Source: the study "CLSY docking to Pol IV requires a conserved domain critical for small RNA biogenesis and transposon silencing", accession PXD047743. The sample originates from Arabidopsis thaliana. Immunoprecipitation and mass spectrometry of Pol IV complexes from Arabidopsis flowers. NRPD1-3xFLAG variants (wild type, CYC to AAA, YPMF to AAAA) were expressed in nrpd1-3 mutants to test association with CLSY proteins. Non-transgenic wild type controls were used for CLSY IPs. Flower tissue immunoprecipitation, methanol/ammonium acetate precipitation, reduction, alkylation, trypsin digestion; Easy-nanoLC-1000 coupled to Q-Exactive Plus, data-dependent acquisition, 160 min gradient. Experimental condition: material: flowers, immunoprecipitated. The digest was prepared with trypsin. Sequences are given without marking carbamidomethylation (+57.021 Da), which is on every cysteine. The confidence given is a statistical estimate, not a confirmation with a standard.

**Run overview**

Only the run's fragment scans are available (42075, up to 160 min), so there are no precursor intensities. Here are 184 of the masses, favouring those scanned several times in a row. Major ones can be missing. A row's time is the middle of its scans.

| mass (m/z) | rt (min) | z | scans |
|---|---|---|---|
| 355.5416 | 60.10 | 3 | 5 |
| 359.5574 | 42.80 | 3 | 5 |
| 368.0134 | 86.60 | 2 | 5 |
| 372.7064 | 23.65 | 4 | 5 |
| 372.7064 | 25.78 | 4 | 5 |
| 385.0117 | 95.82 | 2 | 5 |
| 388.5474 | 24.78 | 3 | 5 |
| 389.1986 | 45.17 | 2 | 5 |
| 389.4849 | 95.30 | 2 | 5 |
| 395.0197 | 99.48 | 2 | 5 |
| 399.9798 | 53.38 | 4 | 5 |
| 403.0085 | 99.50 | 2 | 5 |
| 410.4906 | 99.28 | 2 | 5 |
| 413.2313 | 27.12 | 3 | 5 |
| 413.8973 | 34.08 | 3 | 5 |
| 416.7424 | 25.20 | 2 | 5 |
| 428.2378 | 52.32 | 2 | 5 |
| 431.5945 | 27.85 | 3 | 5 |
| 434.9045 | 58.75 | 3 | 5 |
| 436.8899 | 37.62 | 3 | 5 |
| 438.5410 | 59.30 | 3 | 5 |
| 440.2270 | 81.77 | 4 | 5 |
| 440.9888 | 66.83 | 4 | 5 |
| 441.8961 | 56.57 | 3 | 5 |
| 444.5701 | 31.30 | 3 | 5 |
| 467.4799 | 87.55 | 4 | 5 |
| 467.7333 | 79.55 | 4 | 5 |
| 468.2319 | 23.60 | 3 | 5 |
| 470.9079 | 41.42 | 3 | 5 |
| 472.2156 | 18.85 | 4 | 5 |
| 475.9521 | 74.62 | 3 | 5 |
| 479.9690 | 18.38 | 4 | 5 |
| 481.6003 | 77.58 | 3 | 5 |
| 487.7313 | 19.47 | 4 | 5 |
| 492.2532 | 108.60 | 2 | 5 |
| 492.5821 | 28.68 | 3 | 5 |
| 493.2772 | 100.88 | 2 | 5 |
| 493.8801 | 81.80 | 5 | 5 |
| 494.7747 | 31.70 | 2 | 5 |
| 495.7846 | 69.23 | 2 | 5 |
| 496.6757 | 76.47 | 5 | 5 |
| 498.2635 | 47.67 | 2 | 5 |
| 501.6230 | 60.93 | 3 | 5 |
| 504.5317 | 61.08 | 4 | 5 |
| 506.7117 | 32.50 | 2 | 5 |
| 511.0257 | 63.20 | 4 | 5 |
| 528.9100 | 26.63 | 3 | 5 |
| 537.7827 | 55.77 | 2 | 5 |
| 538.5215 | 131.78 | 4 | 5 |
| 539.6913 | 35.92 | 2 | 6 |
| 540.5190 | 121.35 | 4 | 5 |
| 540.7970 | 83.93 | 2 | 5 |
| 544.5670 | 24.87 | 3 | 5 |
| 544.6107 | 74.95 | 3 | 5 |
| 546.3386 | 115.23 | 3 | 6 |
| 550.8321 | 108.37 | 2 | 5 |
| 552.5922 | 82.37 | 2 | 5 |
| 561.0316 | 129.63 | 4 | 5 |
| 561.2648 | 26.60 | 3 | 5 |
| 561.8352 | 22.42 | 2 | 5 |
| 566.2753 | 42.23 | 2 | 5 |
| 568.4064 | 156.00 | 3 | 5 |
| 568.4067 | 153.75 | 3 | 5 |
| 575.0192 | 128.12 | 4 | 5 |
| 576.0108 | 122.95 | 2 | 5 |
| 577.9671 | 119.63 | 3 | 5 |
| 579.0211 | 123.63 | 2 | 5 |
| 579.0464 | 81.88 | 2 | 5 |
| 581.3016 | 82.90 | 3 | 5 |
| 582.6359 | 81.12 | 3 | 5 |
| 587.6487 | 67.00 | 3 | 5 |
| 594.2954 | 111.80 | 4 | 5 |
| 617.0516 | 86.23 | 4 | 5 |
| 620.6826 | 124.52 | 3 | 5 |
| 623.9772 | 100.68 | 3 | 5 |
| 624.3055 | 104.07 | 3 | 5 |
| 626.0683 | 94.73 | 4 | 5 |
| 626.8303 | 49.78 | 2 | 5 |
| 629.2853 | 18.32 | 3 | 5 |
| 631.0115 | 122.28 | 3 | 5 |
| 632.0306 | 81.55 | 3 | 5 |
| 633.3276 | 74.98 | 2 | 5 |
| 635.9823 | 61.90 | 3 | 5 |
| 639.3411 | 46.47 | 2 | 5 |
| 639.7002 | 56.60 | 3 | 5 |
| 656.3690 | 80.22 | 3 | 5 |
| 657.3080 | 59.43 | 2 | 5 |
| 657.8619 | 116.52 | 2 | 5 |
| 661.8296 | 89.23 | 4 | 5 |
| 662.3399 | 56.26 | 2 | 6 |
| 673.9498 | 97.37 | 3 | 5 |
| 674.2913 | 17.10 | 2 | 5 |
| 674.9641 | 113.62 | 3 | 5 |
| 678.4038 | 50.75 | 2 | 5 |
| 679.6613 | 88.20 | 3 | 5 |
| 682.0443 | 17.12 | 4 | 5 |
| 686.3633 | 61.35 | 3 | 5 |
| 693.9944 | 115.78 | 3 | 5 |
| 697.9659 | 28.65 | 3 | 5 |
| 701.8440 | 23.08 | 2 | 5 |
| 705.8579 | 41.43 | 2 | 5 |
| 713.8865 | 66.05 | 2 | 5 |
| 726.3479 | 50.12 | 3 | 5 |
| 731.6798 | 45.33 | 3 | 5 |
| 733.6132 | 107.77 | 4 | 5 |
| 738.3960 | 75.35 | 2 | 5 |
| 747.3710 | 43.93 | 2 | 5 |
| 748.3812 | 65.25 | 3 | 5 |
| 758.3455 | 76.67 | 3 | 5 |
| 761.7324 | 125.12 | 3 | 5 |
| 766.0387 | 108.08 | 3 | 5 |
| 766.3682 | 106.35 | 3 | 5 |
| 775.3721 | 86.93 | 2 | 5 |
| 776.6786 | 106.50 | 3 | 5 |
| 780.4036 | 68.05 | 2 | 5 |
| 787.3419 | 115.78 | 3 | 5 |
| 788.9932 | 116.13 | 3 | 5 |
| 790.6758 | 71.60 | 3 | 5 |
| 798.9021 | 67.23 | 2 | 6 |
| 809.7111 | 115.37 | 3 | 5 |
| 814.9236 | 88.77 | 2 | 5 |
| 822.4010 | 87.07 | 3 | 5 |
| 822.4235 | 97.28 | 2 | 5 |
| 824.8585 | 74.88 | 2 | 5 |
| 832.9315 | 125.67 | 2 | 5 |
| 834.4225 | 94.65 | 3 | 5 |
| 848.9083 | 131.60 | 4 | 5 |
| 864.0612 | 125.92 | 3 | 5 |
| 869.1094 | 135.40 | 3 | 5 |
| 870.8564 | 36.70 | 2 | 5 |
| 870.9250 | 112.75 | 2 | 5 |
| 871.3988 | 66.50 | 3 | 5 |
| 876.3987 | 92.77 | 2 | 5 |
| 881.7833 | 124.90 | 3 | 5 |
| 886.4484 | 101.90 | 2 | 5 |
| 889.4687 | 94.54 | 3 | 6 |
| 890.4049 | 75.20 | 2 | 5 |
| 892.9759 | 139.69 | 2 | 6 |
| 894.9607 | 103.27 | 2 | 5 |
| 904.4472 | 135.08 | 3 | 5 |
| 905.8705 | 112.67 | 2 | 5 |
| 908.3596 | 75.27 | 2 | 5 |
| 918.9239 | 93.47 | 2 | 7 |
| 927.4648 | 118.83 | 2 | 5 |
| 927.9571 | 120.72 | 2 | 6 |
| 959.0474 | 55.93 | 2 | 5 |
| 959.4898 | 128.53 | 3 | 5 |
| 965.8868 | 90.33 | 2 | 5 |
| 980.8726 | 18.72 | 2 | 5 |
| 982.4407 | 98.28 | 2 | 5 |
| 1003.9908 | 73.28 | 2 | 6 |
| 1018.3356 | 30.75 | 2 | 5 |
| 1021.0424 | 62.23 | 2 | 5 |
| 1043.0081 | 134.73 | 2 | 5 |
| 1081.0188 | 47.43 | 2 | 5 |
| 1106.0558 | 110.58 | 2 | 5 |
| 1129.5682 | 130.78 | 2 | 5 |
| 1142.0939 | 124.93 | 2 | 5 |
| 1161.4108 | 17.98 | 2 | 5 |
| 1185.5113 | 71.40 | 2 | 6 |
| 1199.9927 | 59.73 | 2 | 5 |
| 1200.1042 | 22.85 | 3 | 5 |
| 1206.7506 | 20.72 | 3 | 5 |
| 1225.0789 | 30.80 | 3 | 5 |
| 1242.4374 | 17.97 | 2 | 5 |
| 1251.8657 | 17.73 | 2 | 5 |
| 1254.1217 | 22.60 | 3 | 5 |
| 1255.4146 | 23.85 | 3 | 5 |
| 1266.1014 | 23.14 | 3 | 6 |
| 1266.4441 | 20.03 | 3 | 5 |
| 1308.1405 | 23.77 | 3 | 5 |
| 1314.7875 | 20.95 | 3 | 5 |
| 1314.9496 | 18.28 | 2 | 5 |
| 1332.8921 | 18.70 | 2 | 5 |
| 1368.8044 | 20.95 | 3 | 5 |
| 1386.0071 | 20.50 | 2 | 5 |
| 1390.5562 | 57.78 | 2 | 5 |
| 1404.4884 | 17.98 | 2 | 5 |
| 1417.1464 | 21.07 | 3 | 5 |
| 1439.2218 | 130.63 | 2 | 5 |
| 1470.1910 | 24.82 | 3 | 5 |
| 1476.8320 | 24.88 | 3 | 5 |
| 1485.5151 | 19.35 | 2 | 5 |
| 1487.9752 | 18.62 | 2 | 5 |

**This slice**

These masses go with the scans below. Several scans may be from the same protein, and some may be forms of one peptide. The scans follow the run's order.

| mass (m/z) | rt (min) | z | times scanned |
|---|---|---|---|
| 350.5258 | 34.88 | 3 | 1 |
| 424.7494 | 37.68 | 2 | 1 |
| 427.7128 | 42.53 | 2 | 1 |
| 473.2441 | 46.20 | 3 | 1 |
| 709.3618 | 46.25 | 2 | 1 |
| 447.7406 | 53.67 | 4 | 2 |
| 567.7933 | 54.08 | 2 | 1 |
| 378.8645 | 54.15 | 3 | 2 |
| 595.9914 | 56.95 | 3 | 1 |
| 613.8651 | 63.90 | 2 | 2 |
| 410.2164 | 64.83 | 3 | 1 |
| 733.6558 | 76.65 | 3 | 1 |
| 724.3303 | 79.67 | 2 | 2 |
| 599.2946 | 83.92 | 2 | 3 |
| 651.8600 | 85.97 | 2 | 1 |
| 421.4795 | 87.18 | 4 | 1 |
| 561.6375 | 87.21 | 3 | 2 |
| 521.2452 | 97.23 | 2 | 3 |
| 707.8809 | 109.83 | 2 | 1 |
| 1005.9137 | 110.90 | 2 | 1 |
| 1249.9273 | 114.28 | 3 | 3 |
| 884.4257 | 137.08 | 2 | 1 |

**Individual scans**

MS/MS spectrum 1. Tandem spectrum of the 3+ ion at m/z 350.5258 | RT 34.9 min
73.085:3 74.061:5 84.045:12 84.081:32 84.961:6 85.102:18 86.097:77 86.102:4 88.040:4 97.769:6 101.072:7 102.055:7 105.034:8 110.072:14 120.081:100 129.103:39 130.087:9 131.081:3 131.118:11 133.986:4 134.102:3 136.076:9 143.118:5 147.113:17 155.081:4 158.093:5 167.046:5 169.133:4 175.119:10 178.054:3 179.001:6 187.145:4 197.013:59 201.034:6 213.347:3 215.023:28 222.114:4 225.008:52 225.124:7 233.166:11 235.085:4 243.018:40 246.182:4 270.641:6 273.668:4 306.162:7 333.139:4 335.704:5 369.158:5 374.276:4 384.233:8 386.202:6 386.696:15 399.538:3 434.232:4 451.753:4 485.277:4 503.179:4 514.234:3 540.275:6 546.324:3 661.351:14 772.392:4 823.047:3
Fragment ions: 74.061 (y1^2+); 84.045 (imm. Q-NH3); 84.081 (imm. K-NH3); 86.097 (imm. L/I); 88.040 (imm. D); 101.072 (imm. Q); 120.081 (imm. F); 129.103 (y1-H2O); 130.087 (y1-NH3); 147.113 (y1); 233.166 (a2); 246.182 (y2); 273.668 (y5^2+); 374.276 (y3); 386.202 (y7-H2O^2+); 386.696 (y7-NH3^2+); 451.753 (y8^2+); 546.324 (y5); 661.351 (y6); 772.392 (y7-NH3)
Rank 1: FLQDGDKVK (confidence 99%)
Protein: Translation initiation factor IF3-2, chloroplastic (IF3-2, O82234) (or a close relative)

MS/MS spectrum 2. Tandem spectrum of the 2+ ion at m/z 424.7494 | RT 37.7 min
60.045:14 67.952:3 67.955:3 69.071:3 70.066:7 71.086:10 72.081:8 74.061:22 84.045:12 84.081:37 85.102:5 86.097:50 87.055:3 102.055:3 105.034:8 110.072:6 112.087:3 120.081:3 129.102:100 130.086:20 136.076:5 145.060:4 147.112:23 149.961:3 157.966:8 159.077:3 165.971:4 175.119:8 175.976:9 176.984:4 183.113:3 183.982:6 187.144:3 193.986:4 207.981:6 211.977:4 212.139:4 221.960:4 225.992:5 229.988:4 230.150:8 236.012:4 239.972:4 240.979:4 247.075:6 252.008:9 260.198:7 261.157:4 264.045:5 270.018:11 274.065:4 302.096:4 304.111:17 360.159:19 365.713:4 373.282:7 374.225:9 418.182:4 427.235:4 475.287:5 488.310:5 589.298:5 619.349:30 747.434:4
Fragment ions: 74.061 (a1); 84.081 (imm. K-NH3); 86.097 (imm. L/I); 129.102 (y1-H2O); 130.086 (y1-NH3); 147.112 (y1); 212.139 (b2-H2O); 230.150 (b2); 260.198 (y2); 360.159 (internal MDL); 365.713 (y6-NH3^2+); 373.282 (y3); 374.225 (y6^2+); 488.310 (y4); 589.298 (b5); 619.349 (y5); 747.434 (y6)
Rank 1: TKMDLIK (confidence 99%)
Protein: NAD(P)H-quinone oxidoreductase subunit U, chloroplastic (ndhU, Q84VQ4)

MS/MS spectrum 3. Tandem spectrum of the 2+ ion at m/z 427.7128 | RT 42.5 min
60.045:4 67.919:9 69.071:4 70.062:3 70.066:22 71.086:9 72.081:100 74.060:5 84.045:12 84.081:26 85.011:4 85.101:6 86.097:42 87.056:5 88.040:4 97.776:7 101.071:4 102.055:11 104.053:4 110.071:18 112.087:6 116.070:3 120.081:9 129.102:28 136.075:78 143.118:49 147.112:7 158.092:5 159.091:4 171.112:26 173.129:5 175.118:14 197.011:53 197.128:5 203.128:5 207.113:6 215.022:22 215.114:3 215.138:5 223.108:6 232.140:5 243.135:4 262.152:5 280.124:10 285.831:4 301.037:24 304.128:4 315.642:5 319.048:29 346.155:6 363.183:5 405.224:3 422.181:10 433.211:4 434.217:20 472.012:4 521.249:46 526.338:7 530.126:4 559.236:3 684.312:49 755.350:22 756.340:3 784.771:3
Fragment ions: 60.045 (imm. S); 72.081 (imm. V); 104.053 (imm. M); 112.087 (imm. R-NH3); 136.075 (imm. Y); 143.118 (a2); 158.092 (y1-NH3); 171.112 (b2); 175.118 (y1); 215.114 (y2-NH3); 232.140 (y2); 346.155 (y3-NH3); 363.183 (y3); 434.217 (y4); 521.249 (y5); 684.312 (y6); 755.350 (y7)
Rank 1: VAYSAMGR (confidence 99%)
Protein: Carbohydrate-binding-like fold (T12C14_60, Q9LZQ4)

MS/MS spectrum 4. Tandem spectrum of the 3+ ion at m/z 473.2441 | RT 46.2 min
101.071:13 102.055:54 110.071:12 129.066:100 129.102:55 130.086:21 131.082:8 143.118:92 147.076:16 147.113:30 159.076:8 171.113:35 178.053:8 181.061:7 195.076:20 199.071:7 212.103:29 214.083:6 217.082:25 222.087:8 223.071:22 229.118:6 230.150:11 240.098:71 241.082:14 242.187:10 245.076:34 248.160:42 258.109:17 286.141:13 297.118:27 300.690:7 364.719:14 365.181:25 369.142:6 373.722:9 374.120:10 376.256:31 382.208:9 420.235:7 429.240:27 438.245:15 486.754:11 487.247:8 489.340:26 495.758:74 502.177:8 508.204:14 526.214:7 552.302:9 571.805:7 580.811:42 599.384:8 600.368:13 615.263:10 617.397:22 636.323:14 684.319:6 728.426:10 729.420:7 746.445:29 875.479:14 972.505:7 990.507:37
Fragment ions: 101.071 (imm. Q); 102.055 (a1); 129.102 (y1-H2O); 130.086 (y1-NH3); 143.118 (internal GL-CO); 147.113 (y1); 171.113 (internal GL); 217.082 (internal DE-CO); 229.118 (internal LD); 230.150 (y2-H2O); 240.098 (b2-H2O); 241.082 (b2-NH3); 242.187 (internal LK); 245.076 (internal DE); 248.160 (y2); 258.109 (b2); 286.141 (internal GLD); 297.118 (b3-H2O); 300.690 (y5-NH3^2+); 364.719 (y6-H2O^2+); 373.722 (y6^2+); 374.120 (internal DEE); 376.256 (y3); 429.240 (y7-H2O^2+); 438.245 (y7^2+); 486.754 (y8-H2O^2+); 487.247 (y8-NH3^2+); 489.340 (y4); 495.758 (y8^2+); 502.177 (internal DEEQ); 526.214 (b5-NH3); 552.302 (y9^2+); 571.805 (y10-H2O^2+); 580.811 (y10^2+); 599.384 (y5-H2O); 600.368 (y5-NH3); 617.397 (y5); 636.323 (y11-NH3^2+); 728.426 (y6-H2O); 729.420 (y6-NH3); 746.445 (y6); 875.479 (y7); 972.505 (y8-H2O); 990.507 (y8)
Rank 1: EQGLDEEQLKTK (confidence 99%)
Protein: NAD(P)H-quinone oxidoreductase subunit U, chloroplastic (ndhU, Q84VQ4)

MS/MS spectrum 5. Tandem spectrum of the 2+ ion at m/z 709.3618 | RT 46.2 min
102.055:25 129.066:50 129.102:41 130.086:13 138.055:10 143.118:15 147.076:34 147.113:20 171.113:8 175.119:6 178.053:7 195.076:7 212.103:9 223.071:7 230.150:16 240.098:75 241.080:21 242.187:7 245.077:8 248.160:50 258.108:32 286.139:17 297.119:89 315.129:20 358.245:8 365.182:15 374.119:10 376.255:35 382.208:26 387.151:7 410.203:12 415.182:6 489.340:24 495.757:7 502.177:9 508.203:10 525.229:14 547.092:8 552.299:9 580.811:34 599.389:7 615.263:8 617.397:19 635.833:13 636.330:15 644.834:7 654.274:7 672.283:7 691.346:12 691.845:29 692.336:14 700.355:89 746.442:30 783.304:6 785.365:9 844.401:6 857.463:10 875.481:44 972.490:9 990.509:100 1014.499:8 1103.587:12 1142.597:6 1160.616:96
The same neutral mass as scan 4, at another charge and at about the same time. Recurring here: scan 4's y4, y5, y6, y7, y8, y8^2+, y9^2+ and y10^2+.
Fragment ions: 102.055 (a1); 129.102 (y1-H2O); 130.086 (y1-NH3); 143.118 (internal GL-CO); 147.113 (y1); 171.113 (internal GL); 230.150 (y2-H2O); 240.098 (b2-H2O); 241.080 (b2-NH3); 242.187 (internal LK); 245.077 (internal DE); 248.160 (y2); 258.108 (b2); 286.139 (internal GLD); 297.119 (b3-H2O); 315.129 (b3); 358.245 (y3-H2O); 374.119 (internal DEE); 376.255 (y3); 387.151 (internal EEQ); 410.203 (b4-H2O); 415.182 (internal GLDE); 489.340 (y4); 495.757 (y8^2+); 502.177 (internal DEEQ); 525.229 (b5-H2O); 552.299 (y9^2+); 580.811 (y10^2+); 599.389 (y5-H2O); 617.397 (y5); 635.833 (y11-H2O^2+); 636.330 (y11-NH3^2+); 644.834 (y11^2+); 654.274 (b6-H2O); 672.283 (b6); 700.355 (p-H2O^2+); 746.442 (y6); 857.463 (y7-H2O); 875.481 (y7); 972.490 (y8-H2O); 990.509 (y8); 1103.587 (y9); 1142.597 (y10-H2O); 1160.616 (y10)
Rank 1: EQGLDEEQLKTK (confidence 99%)
Protein: NAD(P)H-quinone oxidoreductase subunit U, chloroplastic (ndhU, Q84VQ4)

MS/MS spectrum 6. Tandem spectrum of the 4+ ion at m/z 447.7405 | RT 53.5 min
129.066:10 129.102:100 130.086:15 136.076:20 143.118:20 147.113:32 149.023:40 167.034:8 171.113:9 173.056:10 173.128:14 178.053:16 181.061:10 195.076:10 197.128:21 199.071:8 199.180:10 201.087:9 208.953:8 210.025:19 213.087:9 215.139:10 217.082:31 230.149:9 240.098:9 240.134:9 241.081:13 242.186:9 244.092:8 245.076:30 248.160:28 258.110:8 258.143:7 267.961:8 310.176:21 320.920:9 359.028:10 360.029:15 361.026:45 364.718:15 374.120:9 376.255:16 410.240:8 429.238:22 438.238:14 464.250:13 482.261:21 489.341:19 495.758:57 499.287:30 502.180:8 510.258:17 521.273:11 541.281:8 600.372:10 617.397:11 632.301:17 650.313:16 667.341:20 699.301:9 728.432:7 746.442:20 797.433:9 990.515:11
Compared with scan 4, the neutral mass is about 370.22 Da heavier. Recurring here: that scan's y1, y2, y3, y4, y5, y6, y8 and y8^2+.
Fragment ions: 129.102 (y1-H2O); 130.086 (y1-NH3); 147.113 (y1); 215.139 (a2); 230.149 (y2-H2O); 248.160 (y2); 364.718 (y6-H2O^2+); 374.120 (internal DEE); 376.255 (y3); 429.238 (y7-H2O^2+); 482.261 (b4-H2O); 489.341 (y4); 495.758 (y8^2+); 499.287 (internal LKEQ); 502.180 (internal DEEQ); 600.372 (y5-NH3); 617.397 (y5); 650.313 (b11^2+); 667.341 (b6-H2O); 728.432 (y6-H2O); 746.442 (y6); 990.515 (y8)
Rank 1: ELKEQGLDEEQLKTK (confidence 98%)
Protein: NAD(P)H-quinone oxidoreductase subunit U, chloroplastic (ndhU, Q84VQ4)

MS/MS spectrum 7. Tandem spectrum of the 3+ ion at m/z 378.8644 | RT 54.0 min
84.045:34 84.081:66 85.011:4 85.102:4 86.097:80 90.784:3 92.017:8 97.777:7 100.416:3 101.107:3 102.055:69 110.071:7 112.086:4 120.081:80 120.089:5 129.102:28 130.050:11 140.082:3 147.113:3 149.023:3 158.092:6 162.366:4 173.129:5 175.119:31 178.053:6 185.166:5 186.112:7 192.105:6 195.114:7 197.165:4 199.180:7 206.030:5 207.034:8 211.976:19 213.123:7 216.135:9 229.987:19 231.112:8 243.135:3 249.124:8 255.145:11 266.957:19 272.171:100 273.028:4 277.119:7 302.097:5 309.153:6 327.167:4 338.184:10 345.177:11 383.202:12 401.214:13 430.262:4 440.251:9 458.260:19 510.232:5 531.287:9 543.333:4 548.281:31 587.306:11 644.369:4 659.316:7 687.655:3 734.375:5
Fragment ions: 84.045 (imm. E-H2O); 84.081 (imm. K-NH3); 86.097 (imm. L/I); 101.107 (a1); 102.055 (imm. E); 112.086 (imm. R-NH3); 120.081 (imm. F); 158.092 (y1-NH3); 175.119 (y1); 192.105 (y3-H2O^2+); 216.135 (b2); 243.135 (internal EL); 249.124 (internal EF-CO); 255.145 (y2-NH3); 272.171 (y2); 277.119 (internal EF); 327.167 (b3-H2O); 345.177 (b3); 383.202 (y3-H2O); 401.214 (y3); 430.262 (a4); 440.251 (b4-H2O); 458.260 (b4); 548.281 (y4); 587.306 (b5); 659.316 (y5-H2O); 734.375 (b6)
Rank 1: KSELEFEPR (confidence 99%)
Protein: Dolichyl-diphosphooligosaccharide--protein glycosyltransferase subunit 1B (OST1B, Q9ZUA0)

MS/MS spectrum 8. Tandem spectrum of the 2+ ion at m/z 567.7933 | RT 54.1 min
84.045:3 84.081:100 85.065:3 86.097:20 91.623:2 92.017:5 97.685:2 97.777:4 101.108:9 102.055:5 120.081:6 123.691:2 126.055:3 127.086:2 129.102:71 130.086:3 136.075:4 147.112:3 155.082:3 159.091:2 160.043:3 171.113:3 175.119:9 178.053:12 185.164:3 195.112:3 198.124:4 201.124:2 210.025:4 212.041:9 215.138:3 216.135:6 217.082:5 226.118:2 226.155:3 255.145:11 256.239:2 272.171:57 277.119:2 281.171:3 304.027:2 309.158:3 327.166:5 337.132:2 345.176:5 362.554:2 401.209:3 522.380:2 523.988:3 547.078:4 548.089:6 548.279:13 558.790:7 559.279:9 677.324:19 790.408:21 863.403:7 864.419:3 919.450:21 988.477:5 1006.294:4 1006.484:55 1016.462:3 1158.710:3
Same neutral mass as scan 7, at another charge and at about the same time. The peaks in common include scan 7's b2, b3, y1, y2, y3 and y4.
Fragment ions: 84.045 (imm. E-H2O); 84.081 (imm. K-NH3); 86.097 (imm. L/I); 101.108 (a1); 102.055 (imm. E); 120.081 (imm. F); 175.119 (y1); 198.124 (b2-H2O); 216.135 (b2); 217.082 (internal SE); 255.145 (y2-NH3); 272.171 (y2); 277.119 (internal EF); 327.166 (b3-H2O); 345.176 (b3); 401.209 (y3); 548.279 (y4); 558.790 (p-H2O^2+); 559.279 (p-NH3^2+); 677.324 (y5); 790.408 (y6); 863.403 (b7); 919.450 (y7); 988.477 (y8-H2O); 1006.484 (y8)
Rank 1: KSELEFEPR (confidence 99%)
Protein: Dolichyl-diphosphooligosaccharide--protein glycosyltransferase subunit 1B (OST1B, Q9ZUA0)

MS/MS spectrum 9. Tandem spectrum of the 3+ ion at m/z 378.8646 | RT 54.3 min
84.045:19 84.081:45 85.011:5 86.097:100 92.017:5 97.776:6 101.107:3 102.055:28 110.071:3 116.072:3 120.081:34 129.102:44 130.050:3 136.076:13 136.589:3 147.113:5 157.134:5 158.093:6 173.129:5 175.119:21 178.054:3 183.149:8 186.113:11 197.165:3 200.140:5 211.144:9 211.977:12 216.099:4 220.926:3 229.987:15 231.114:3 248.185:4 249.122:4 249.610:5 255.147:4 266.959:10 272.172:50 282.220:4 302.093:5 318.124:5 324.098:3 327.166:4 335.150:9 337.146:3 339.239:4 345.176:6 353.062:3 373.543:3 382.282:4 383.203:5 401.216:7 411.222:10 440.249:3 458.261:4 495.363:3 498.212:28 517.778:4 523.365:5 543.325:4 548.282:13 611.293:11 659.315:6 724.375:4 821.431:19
The same neutral mass as scan 8, at another charge and at about the same time. Shared peaks include that scan's b3, y1, y2, y3 and y4.
Fragment ions: 84.045 (imm. E-H2O); 84.081 (imm. K-NH3); 86.097 (imm. L/I); 101.107 (a1); 102.055 (imm. E); 120.081 (imm. F); 136.589 (y2^2+); 158.093 (y1-NH3); 175.119 (y1); 255.147 (y2-NH3); 272.172 (y2); 327.166 (b3-H2O); 345.176 (b3); 383.203 (y3-H2O); 401.216 (y3); 440.249 (b4-H2O); 458.261 (b4); 548.282 (y4); 659.315 (y5-H2O)
Rank 1: KSELEFEPR (confidence 99%)
Protein: Dolichyl-diphosphooligosaccharide--protein glycosyltransferase subunit 1B (OST1B, Q9ZUA0)
Probable second peptide in the scan: LAKPLIYCR/3 at m/z 378.56, with 335.150 (y2); 498.212 (y3); 611.293 (y4); 724.375 (y5); 821.431 (y6)

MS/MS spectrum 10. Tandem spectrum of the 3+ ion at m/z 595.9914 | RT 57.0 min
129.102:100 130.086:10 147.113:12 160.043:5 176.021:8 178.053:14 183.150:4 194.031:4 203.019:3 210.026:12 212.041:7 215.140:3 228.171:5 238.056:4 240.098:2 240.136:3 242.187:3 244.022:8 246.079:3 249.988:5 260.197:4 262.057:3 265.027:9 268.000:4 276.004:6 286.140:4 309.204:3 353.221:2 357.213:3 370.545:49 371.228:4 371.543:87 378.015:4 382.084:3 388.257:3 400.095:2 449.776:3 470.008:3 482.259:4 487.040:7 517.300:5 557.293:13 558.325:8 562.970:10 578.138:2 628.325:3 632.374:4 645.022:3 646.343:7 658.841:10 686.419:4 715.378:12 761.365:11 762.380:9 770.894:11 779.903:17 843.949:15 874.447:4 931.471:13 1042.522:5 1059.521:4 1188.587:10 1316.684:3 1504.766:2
Fragment ions: 129.102 (y1-H2O); 130.086 (y1-NH3); 147.113 (y1); 228.171 (b2); 242.187 (y2-H2O); 260.197 (y2); 286.140 (internal GLD); 357.213 (b3); 371.228 (y3-NH3); 388.257 (y3); 517.300 (y4); 562.970 (y14^3+); 628.325 (y5-H2O); 646.343 (y5); 658.841 (y11^2+); 715.378 (y12^2+); 761.365 (y6); 770.894 (y13-H2O^2+); 779.903 (y13^2+); 843.949 (y14^2+); 874.447 (y7); 931.471 (y8); 1042.522 (y9-NH3); 1059.521 (y9); 1188.587 (y10); 1316.684 (y11)
Rank 1: VKELKEQGLDEEQLK (confidence 99%)
Protein: NAD(P)H-quinone oxidoreductase subunit U, chloroplastic (ndhU, Q84VQ4)

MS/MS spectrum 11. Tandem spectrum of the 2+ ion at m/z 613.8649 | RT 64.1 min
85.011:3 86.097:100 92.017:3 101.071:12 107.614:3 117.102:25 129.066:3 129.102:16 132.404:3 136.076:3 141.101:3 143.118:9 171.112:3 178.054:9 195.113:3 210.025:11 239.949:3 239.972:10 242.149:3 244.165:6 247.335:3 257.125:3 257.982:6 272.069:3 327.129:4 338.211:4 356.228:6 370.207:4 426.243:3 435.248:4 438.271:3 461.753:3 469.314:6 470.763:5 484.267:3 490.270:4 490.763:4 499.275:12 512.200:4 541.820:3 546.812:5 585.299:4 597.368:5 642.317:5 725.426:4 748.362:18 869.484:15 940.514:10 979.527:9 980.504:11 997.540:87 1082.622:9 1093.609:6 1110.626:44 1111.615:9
Fragment ions: nothing assigned
Rank 1: no peptide assigned

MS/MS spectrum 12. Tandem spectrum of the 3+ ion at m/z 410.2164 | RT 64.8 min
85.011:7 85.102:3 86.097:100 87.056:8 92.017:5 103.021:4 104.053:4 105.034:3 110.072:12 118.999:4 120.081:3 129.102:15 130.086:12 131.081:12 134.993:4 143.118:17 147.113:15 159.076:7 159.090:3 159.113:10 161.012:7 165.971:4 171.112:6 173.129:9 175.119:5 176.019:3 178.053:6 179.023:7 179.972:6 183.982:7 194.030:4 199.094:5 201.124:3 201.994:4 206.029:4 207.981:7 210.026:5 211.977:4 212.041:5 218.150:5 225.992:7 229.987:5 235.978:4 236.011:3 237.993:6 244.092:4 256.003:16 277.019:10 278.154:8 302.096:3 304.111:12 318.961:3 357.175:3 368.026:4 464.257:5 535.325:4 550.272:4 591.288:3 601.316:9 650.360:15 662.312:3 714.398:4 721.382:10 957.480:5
Fragment ions: 86.097 (imm. L/I); 87.056 (imm. N); 104.053 (imm. M); 110.072 (imm. H); 129.102 (y1-H2O); 130.086 (y1-NH3); 147.113 (y1); 173.129 (a2); 201.124 (b2); 278.154 (y2); 357.175 (internal NEL); 464.257 (y4); 601.316 (y5); 714.398 (y6); 957.480 (y8)
Rank 1: ISANELHSVMK (confidence 99%)
Protein: Probable calcium-binding protein CML23 (CML23, Q9C8Y1)

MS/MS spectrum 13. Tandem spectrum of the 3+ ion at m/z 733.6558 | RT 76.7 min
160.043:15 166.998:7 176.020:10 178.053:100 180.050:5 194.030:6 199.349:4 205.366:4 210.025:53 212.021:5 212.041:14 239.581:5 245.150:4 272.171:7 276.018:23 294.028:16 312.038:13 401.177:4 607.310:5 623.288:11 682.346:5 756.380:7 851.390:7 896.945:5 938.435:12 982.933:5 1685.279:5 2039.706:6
Fragment ions: 401.177 (b7^2+); 623.288 (y5); 851.390 (y7); 938.435 (y8)
Rank 1: SDSKGYYEETTSDINGNYR (confidence 60%) / anything else (confidence 40%)
Protein: Carbohydrate-binding-like fold (T12C14_60, Q9LZQ4), if the peptide is right

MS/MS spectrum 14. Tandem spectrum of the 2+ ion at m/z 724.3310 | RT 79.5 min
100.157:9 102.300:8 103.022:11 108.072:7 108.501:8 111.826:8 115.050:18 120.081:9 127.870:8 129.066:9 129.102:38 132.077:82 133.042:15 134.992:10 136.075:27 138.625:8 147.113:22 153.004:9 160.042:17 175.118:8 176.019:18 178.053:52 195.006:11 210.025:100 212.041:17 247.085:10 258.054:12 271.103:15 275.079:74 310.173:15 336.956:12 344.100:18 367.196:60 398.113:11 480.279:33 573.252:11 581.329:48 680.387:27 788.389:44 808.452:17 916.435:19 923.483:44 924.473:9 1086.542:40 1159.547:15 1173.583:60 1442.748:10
Fragment ions: 129.102 (y1-H2O); 133.042 (imm. C(cam)); 136.075 (imm. Y); 147.113 (y1); 247.085 (a2); 258.054 (b2-NH3); 275.079 (b2); 310.173 (y2); 344.100 (b3-H2O); 367.196 (y3); 480.279 (y4); 581.329 (y5); 680.387 (y6); 808.452 (y7); 923.483 (y8); 1086.542 (y9); 1173.583 (y10)
Rank 1: NCSYDQVTIGYK (confidence 99%)
Protein: NAD(P)H-quinone oxidoreductase subunit U, chloroplastic (ndhU, Q84VQ4)

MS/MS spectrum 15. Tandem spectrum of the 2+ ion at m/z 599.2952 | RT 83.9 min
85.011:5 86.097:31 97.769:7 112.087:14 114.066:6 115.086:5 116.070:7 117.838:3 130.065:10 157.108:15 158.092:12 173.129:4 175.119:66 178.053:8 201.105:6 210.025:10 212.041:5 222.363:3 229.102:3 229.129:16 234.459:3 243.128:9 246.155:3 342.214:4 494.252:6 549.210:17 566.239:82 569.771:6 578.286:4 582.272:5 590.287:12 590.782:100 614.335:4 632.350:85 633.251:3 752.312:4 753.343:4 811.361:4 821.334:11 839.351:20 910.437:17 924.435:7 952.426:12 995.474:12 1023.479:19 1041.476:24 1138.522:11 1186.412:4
Fragment ions: 86.097 (imm. L/I); 112.087 (imm. R-NH3); 157.108 (y1-H2O); 158.092 (y1-NH3); 175.119 (y1); 229.129 (y2-NH3); 246.155 (y2); 342.214 (y3-NH3); 549.210 (b4-NH3); 566.239 (b4); 590.287 (p-H2O^2+); 590.782 (p-NH3^2+); 614.335 (y5-H2O); 632.350 (y5); 752.312 (b5); 821.334 (b6-H2O); 839.351 (b6); 910.437 (y7); 924.435 (a7); 952.426 (b7); 995.474 (a8); 1023.479 (b8); 1041.476 (y8)
Rank 1: RMYDWSLAR (confidence 99%)
Protein: NAD(P)H-quinone oxidoreductase subunit U, chloroplastic (ndhU, Q84VQ4)

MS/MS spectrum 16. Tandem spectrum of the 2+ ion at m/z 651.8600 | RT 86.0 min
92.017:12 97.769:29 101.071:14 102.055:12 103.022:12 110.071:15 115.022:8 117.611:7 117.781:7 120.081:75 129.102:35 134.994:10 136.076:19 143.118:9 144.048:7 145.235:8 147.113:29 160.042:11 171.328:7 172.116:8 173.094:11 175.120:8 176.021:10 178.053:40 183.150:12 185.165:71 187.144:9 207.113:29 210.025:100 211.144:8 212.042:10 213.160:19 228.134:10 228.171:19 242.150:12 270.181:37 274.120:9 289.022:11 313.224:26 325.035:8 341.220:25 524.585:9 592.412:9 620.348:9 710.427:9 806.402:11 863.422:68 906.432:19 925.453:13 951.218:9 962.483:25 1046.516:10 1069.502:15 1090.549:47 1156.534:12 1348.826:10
Fragment ions: 102.055 (imm. E); 129.102 (y1-H2O); 147.113 (y1); 185.165 (a2); 213.160 (b2); 228.134 (internal GAV); 242.150 (internal LGA); 270.181 (b3); 313.224 (a4); 341.220 (b4); 620.348 (y5); 806.402 (y7); 863.422 (y8); 962.483 (y9); 1090.549 (y11)
Rank 1: VLGAVGGESCLIK (confidence 99%)
Protein: Carbohydrate-binding-like fold (T12C14_60, Q9LZQ4)

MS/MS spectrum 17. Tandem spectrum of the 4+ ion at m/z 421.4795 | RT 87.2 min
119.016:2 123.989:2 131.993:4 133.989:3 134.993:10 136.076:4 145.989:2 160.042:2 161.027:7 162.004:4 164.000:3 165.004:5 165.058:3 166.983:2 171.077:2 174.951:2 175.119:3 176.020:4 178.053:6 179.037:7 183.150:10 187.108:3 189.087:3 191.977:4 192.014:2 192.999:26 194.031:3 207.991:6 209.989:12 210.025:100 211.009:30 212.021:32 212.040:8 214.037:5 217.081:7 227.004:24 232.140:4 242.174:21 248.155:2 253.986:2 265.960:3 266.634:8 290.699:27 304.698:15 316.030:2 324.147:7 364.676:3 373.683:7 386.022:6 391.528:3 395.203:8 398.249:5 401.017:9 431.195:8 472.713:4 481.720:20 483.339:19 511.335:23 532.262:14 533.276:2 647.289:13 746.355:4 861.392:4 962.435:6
Fragment ions: 136.076 (imm. Y); 175.119 (y1); 232.140 (y2); 266.634 (y4^2+); 304.698 (b6^2+); 324.147 (y5^2+); 364.676 (y6-H2O^2+); 373.683 (y6^2+); 391.528 (y10^3+); 395.203 (y3); 398.249 (b4); 431.195 (y7^2+); 472.713 (y8-H2O^2+); 481.720 (y8^2+); 483.339 (a5); 511.335 (b5); 532.262 (y4); 647.289 (y5); 746.355 (y6); 861.392 (y7); 962.435 (y8)
Rank 1: ALRGLPITDVDHYGR (confidence 99%)
Protein: NAD(P)H-quinone oxidoreductase subunit U, chloroplastic (ndhU, Q84VQ4)

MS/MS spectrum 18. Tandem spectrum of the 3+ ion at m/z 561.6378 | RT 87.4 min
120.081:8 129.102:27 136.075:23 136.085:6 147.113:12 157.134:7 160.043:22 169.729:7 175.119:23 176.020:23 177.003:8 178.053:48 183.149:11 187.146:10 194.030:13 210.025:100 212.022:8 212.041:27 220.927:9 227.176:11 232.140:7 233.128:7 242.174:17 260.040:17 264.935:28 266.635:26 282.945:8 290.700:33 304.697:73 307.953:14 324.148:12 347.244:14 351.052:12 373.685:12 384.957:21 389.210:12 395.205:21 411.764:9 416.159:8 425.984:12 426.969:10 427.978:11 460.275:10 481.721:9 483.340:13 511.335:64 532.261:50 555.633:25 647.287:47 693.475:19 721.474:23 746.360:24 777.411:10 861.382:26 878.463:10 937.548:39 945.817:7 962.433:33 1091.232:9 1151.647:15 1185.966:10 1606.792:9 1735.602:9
The same neutral mass as scan 17, in a different charge state and at about the same time. Shared peaks include that scan's y4^2+, y5, y5^2+, y6, y6^2+, y7, y8 and y8^2+.
Fragment ions: 136.075 (imm. Y); 157.134 (a2); 175.119 (y1); 232.140 (y2); 266.635 (y4^2+); 304.697 (b6^2+); 324.148 (y5^2+); 373.685 (y6^2+); 395.205 (y3); 411.764 (b8^2+); 416.159 (internal DHY); 460.275 (b9-H2O^2+); 481.721 (y8^2+); 483.340 (a5); 511.335 (b5); 532.261 (y4); 555.633 (p-H2O^3+); 647.287 (y5); 693.475 (a7); 721.474 (b7); 746.360 (y6); 861.382 (y7); 937.548 (b9); 962.433 (y8); 1151.647 (b11)
Rank 1: ALRGLPITDVDHYGR (confidence 99%)
Protein: NAD(P)H-quinone oxidoreductase subunit U, chloroplastic (ndhU, Q84VQ4)

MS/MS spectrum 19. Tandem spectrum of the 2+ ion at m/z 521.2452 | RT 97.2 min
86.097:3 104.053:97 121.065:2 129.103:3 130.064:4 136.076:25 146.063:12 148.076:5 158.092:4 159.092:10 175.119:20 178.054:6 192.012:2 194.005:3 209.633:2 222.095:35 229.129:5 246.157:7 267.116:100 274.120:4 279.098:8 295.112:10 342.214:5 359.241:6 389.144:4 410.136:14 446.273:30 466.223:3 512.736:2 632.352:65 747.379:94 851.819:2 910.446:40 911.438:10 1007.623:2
Compared with scan 15, this peptide measures about 156.10 Da lighter. Recurring here: that scan's y1, y2, y5 and y7. Moved by the same mass: scan 15's b4 to 410.136 (b3 here).
Fragment ions: 86.097 (imm. L/I); 104.053 (imm. M); 136.076 (imm. Y); 158.092 (y1-NH3); 159.092 (imm. W); 175.119 (y1); 229.129 (y2-NH3); 246.157 (y2); 267.116 (a2); 274.120 (internal WS); 279.098 (internal YD); 295.112 (b2); 342.214 (y3-NH3); 359.241 (y3); 389.144 (internal DWS); 410.136 (b3); 446.273 (y4); 512.736 (p-NH3^2+); 632.352 (y5); 747.379 (y6); 910.446 (y7)
Rank 1: MYDWSLAR (confidence 99%)
Protein: NAD(P)H-quinone oxidoreductase subunit U, chloroplastic (ndhU, Q84VQ4)

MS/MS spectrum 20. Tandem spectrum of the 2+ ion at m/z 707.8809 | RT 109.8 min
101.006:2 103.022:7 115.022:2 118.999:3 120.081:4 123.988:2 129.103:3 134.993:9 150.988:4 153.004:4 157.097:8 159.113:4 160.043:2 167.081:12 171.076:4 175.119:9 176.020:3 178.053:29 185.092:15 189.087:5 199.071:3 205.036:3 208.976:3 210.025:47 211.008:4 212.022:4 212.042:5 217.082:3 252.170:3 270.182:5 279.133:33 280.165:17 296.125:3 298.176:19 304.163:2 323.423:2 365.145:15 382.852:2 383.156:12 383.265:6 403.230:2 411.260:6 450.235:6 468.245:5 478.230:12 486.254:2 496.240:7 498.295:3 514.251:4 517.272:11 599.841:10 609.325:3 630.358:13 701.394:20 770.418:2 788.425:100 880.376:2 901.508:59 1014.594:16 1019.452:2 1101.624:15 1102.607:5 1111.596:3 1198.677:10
Fragment ions: 157.097 (internal SP-CO); 167.081 (internal SP-H2O); 175.119 (y1); 185.092 (internal SP); 189.087 (a2); 199.071 (b2-H2O); 217.082 (b2); 280.165 (internal PSL-H2O); 296.125 (b3-H2O); 298.176 (internal PSL); 304.163 (y2); 383.156 (b4-H2O); 403.230 (y3); 411.260 (internal PSLI); 486.254 (a5); 496.240 (b5-H2O); 498.295 (internal PSLIS); 514.251 (b5); 517.272 (y4); 599.841 (y11^2+); 609.325 (b6-H2O); 630.358 (y5); 701.394 (y6); 770.418 (y7-H2O); 788.425 (y7); 901.508 (y8); 1014.594 (y9); 1101.624 (y10); 1111.596 (b11); 1198.677 (y11)
Rank 1: ESPSLISALNVER (confidence 99%)
Protein: NAD(P)H-quinone oxidoreductase subunit U, chloroplastic (ndhU, Q84VQ4)

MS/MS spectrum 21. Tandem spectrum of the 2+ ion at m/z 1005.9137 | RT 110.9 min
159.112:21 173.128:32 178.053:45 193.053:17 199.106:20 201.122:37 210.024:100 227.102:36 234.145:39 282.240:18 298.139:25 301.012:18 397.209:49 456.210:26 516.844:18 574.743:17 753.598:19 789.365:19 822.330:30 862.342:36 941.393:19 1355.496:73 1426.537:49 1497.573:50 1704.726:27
Fragment ions: 173.128 (a2); 201.122 (b2); 298.139 (internal PEA); 456.210 (internal PEAAS); 822.330 (y5); 862.342 (y14^2+); 1355.496 (y10); 1426.537 (y11); 1497.573 (y12)
Rank 1: SISPEAASDEDSWCWDR (confidence 90%)
Protein: Carbohydrate-binding-like fold (T12C14_60, Q9LZQ4)

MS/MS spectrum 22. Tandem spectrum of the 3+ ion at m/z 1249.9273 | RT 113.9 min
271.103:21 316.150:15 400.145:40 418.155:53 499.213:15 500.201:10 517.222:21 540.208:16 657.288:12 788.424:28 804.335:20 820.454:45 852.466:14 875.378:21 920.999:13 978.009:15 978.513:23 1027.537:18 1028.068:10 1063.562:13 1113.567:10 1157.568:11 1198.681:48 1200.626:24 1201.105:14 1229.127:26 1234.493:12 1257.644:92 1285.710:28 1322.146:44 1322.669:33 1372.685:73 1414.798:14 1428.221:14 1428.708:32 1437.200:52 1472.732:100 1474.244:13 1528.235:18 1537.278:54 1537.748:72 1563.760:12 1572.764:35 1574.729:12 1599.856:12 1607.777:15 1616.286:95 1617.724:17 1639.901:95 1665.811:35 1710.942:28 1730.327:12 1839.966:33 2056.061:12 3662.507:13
Fragment ions: 271.103 (b3-H2O); 316.150 (internal SEV); 400.145 (b4-H2O); 418.155 (b4); 499.213 (b5-H2O); 500.201 (b5-NH3); 517.222 (b5); 657.288 (b7-H2O); 788.424 (y7); 804.335 (b8); 820.454 (y15^2+); 875.378 (b9); 978.009 (y18^2+); 978.513 (y18^2+ isotope); 1027.537 (y19^2+); 1113.567 (y21^2+); 1198.681 (y11); 1200.626 (y23^2+); 1229.127 (y24^2+); 1234.493 (b12); 1257.644 (y25^2+); 1285.710 (y12); 1322.146 (y26^2+); 1372.685 (y27^2+); 1428.221 (y28-H2O^2+); 1428.708 (y28-NH3^2+); 1437.200 (y28^2+); 1472.732 (y29^2+); 1528.235 (y30-H2O^2+); 1563.760 (y31-H2O^2+); 1572.764 (y31^2+); 1607.777 (y32-NH3^2+); 1639.901 (y15); 1665.811 (y33^2+); 1710.942 (y16); 1730.327 (y34^2+); 1839.966 (y17)
Rank 1: NSSEVSAEAETEGGSSTAVDEAPKESPSLISALNVER (confidence 99%)
Protein: NAD(P)H-quinone oxidoreductase subunit U, chloroplastic (ndhU, Q84VQ4)

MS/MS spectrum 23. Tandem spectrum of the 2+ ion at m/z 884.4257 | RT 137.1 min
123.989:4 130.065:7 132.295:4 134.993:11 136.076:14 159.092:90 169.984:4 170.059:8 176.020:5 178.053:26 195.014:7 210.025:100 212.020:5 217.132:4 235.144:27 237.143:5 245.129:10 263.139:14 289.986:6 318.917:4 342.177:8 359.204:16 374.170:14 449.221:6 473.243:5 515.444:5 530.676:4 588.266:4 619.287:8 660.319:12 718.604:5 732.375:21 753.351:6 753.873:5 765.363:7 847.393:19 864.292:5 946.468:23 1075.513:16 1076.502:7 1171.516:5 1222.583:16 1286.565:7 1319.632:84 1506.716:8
Fragment ions: 136.076 (imm. Y); 159.092 (imm. W); 235.144 (a2); 245.129 (b2-H2O); 263.139 (b2); 342.177 (y3-NH3); 359.204 (y3); 374.170 (internal PFE); 449.221 (b3); 473.243 (internal PFEV); 588.266 (internal PFEVD); 619.287 (y5); 660.319 (y11^2+); 732.375 (y6); 753.351 (y12^2+); 847.393 (y7); 946.468 (y8); 1075.513 (y9); 1222.583 (y10); 1319.632 (y11); 1506.716 (b12)
Rank 1: YVWPFEVDIMEPSR (confidence 99%)
Protein: NAD(P)H-quinone oxidoreductase subunit U, chloroplastic (ndhU, Q84VQ4)

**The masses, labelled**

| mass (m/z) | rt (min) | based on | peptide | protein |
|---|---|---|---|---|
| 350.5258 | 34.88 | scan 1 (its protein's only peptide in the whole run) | FLQDGDKVK | IF3-2 (or a close relative) (rests on one peptide) |
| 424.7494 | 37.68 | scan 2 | TKMDLIK | ndhU |
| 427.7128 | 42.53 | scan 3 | VAYSAMGR | Carbohydrate-binding-like fold (Q9LZQ4) |
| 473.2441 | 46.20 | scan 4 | EQGLDEEQLKTK | ndhU |
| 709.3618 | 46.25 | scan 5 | EQGLDEEQLKTK | ndhU |
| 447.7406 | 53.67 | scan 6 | ELKEQGLDEEQLKTK | ndhU |
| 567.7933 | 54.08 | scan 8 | KSELEFEPR | OST1B |
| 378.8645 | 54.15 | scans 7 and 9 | KSELEFEPR | OST1B |
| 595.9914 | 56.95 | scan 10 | VKELKEQGLDEEQLK | ndhU |
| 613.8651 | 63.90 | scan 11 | unknown | - |
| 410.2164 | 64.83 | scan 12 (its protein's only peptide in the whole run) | ISANELHSVMK | CML23 (rests on one peptide) |
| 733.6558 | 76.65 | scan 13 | SDSKGYYEETTSDINGNYR (uncertain) | Carbohydrate-binding-like fold (Q9LZQ4), if the peptide is right |
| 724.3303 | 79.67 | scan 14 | NCSYDQVTIGYK | ndhU |
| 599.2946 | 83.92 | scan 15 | RMYDWSLAR | ndhU |
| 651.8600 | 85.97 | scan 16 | VLGAVGGESCLIK | Carbohydrate-binding-like fold (Q9LZQ4) |
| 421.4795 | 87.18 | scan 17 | ALRGLPITDVDHYGR | ndhU |
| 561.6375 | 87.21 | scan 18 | ALRGLPITDVDHYGR | ndhU |
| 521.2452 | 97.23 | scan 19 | MYDWSLAR | ndhU |
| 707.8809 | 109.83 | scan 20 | ESPSLISALNVER | ndhU |
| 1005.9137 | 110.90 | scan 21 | SISPEAASDEDSWCWDR | Carbohydrate-binding-like fold (Q9LZQ4) |
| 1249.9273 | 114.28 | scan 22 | NSSEVSAEAETEGGSSTAVDEAPKESPSLISALNVER | ndhU |
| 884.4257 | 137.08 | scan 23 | YVWPFEVDIMEPSR | ndhU |

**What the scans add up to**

- Scans 2, 4, 5, 6, 10, 14, 15, 17, 18, 19, 20, 22 and 23: 11 peptides of NAD(P)H-quinone oxidoreductase subunit U, chloroplastic (ndhU, Q84VQ4). These scans cover residues 48-99, 105-116, 119-140, 153-161 and 168-181 of its 218 residues.
- Scans 3, 16 and 21: 3 peptides of Carbohydrate-binding-like fold (T12C14_60, Q9LZQ4). These scans cover residues 136-148, 586-602 and 970-977 of its 1227 residues. Scan 13 may belong here too.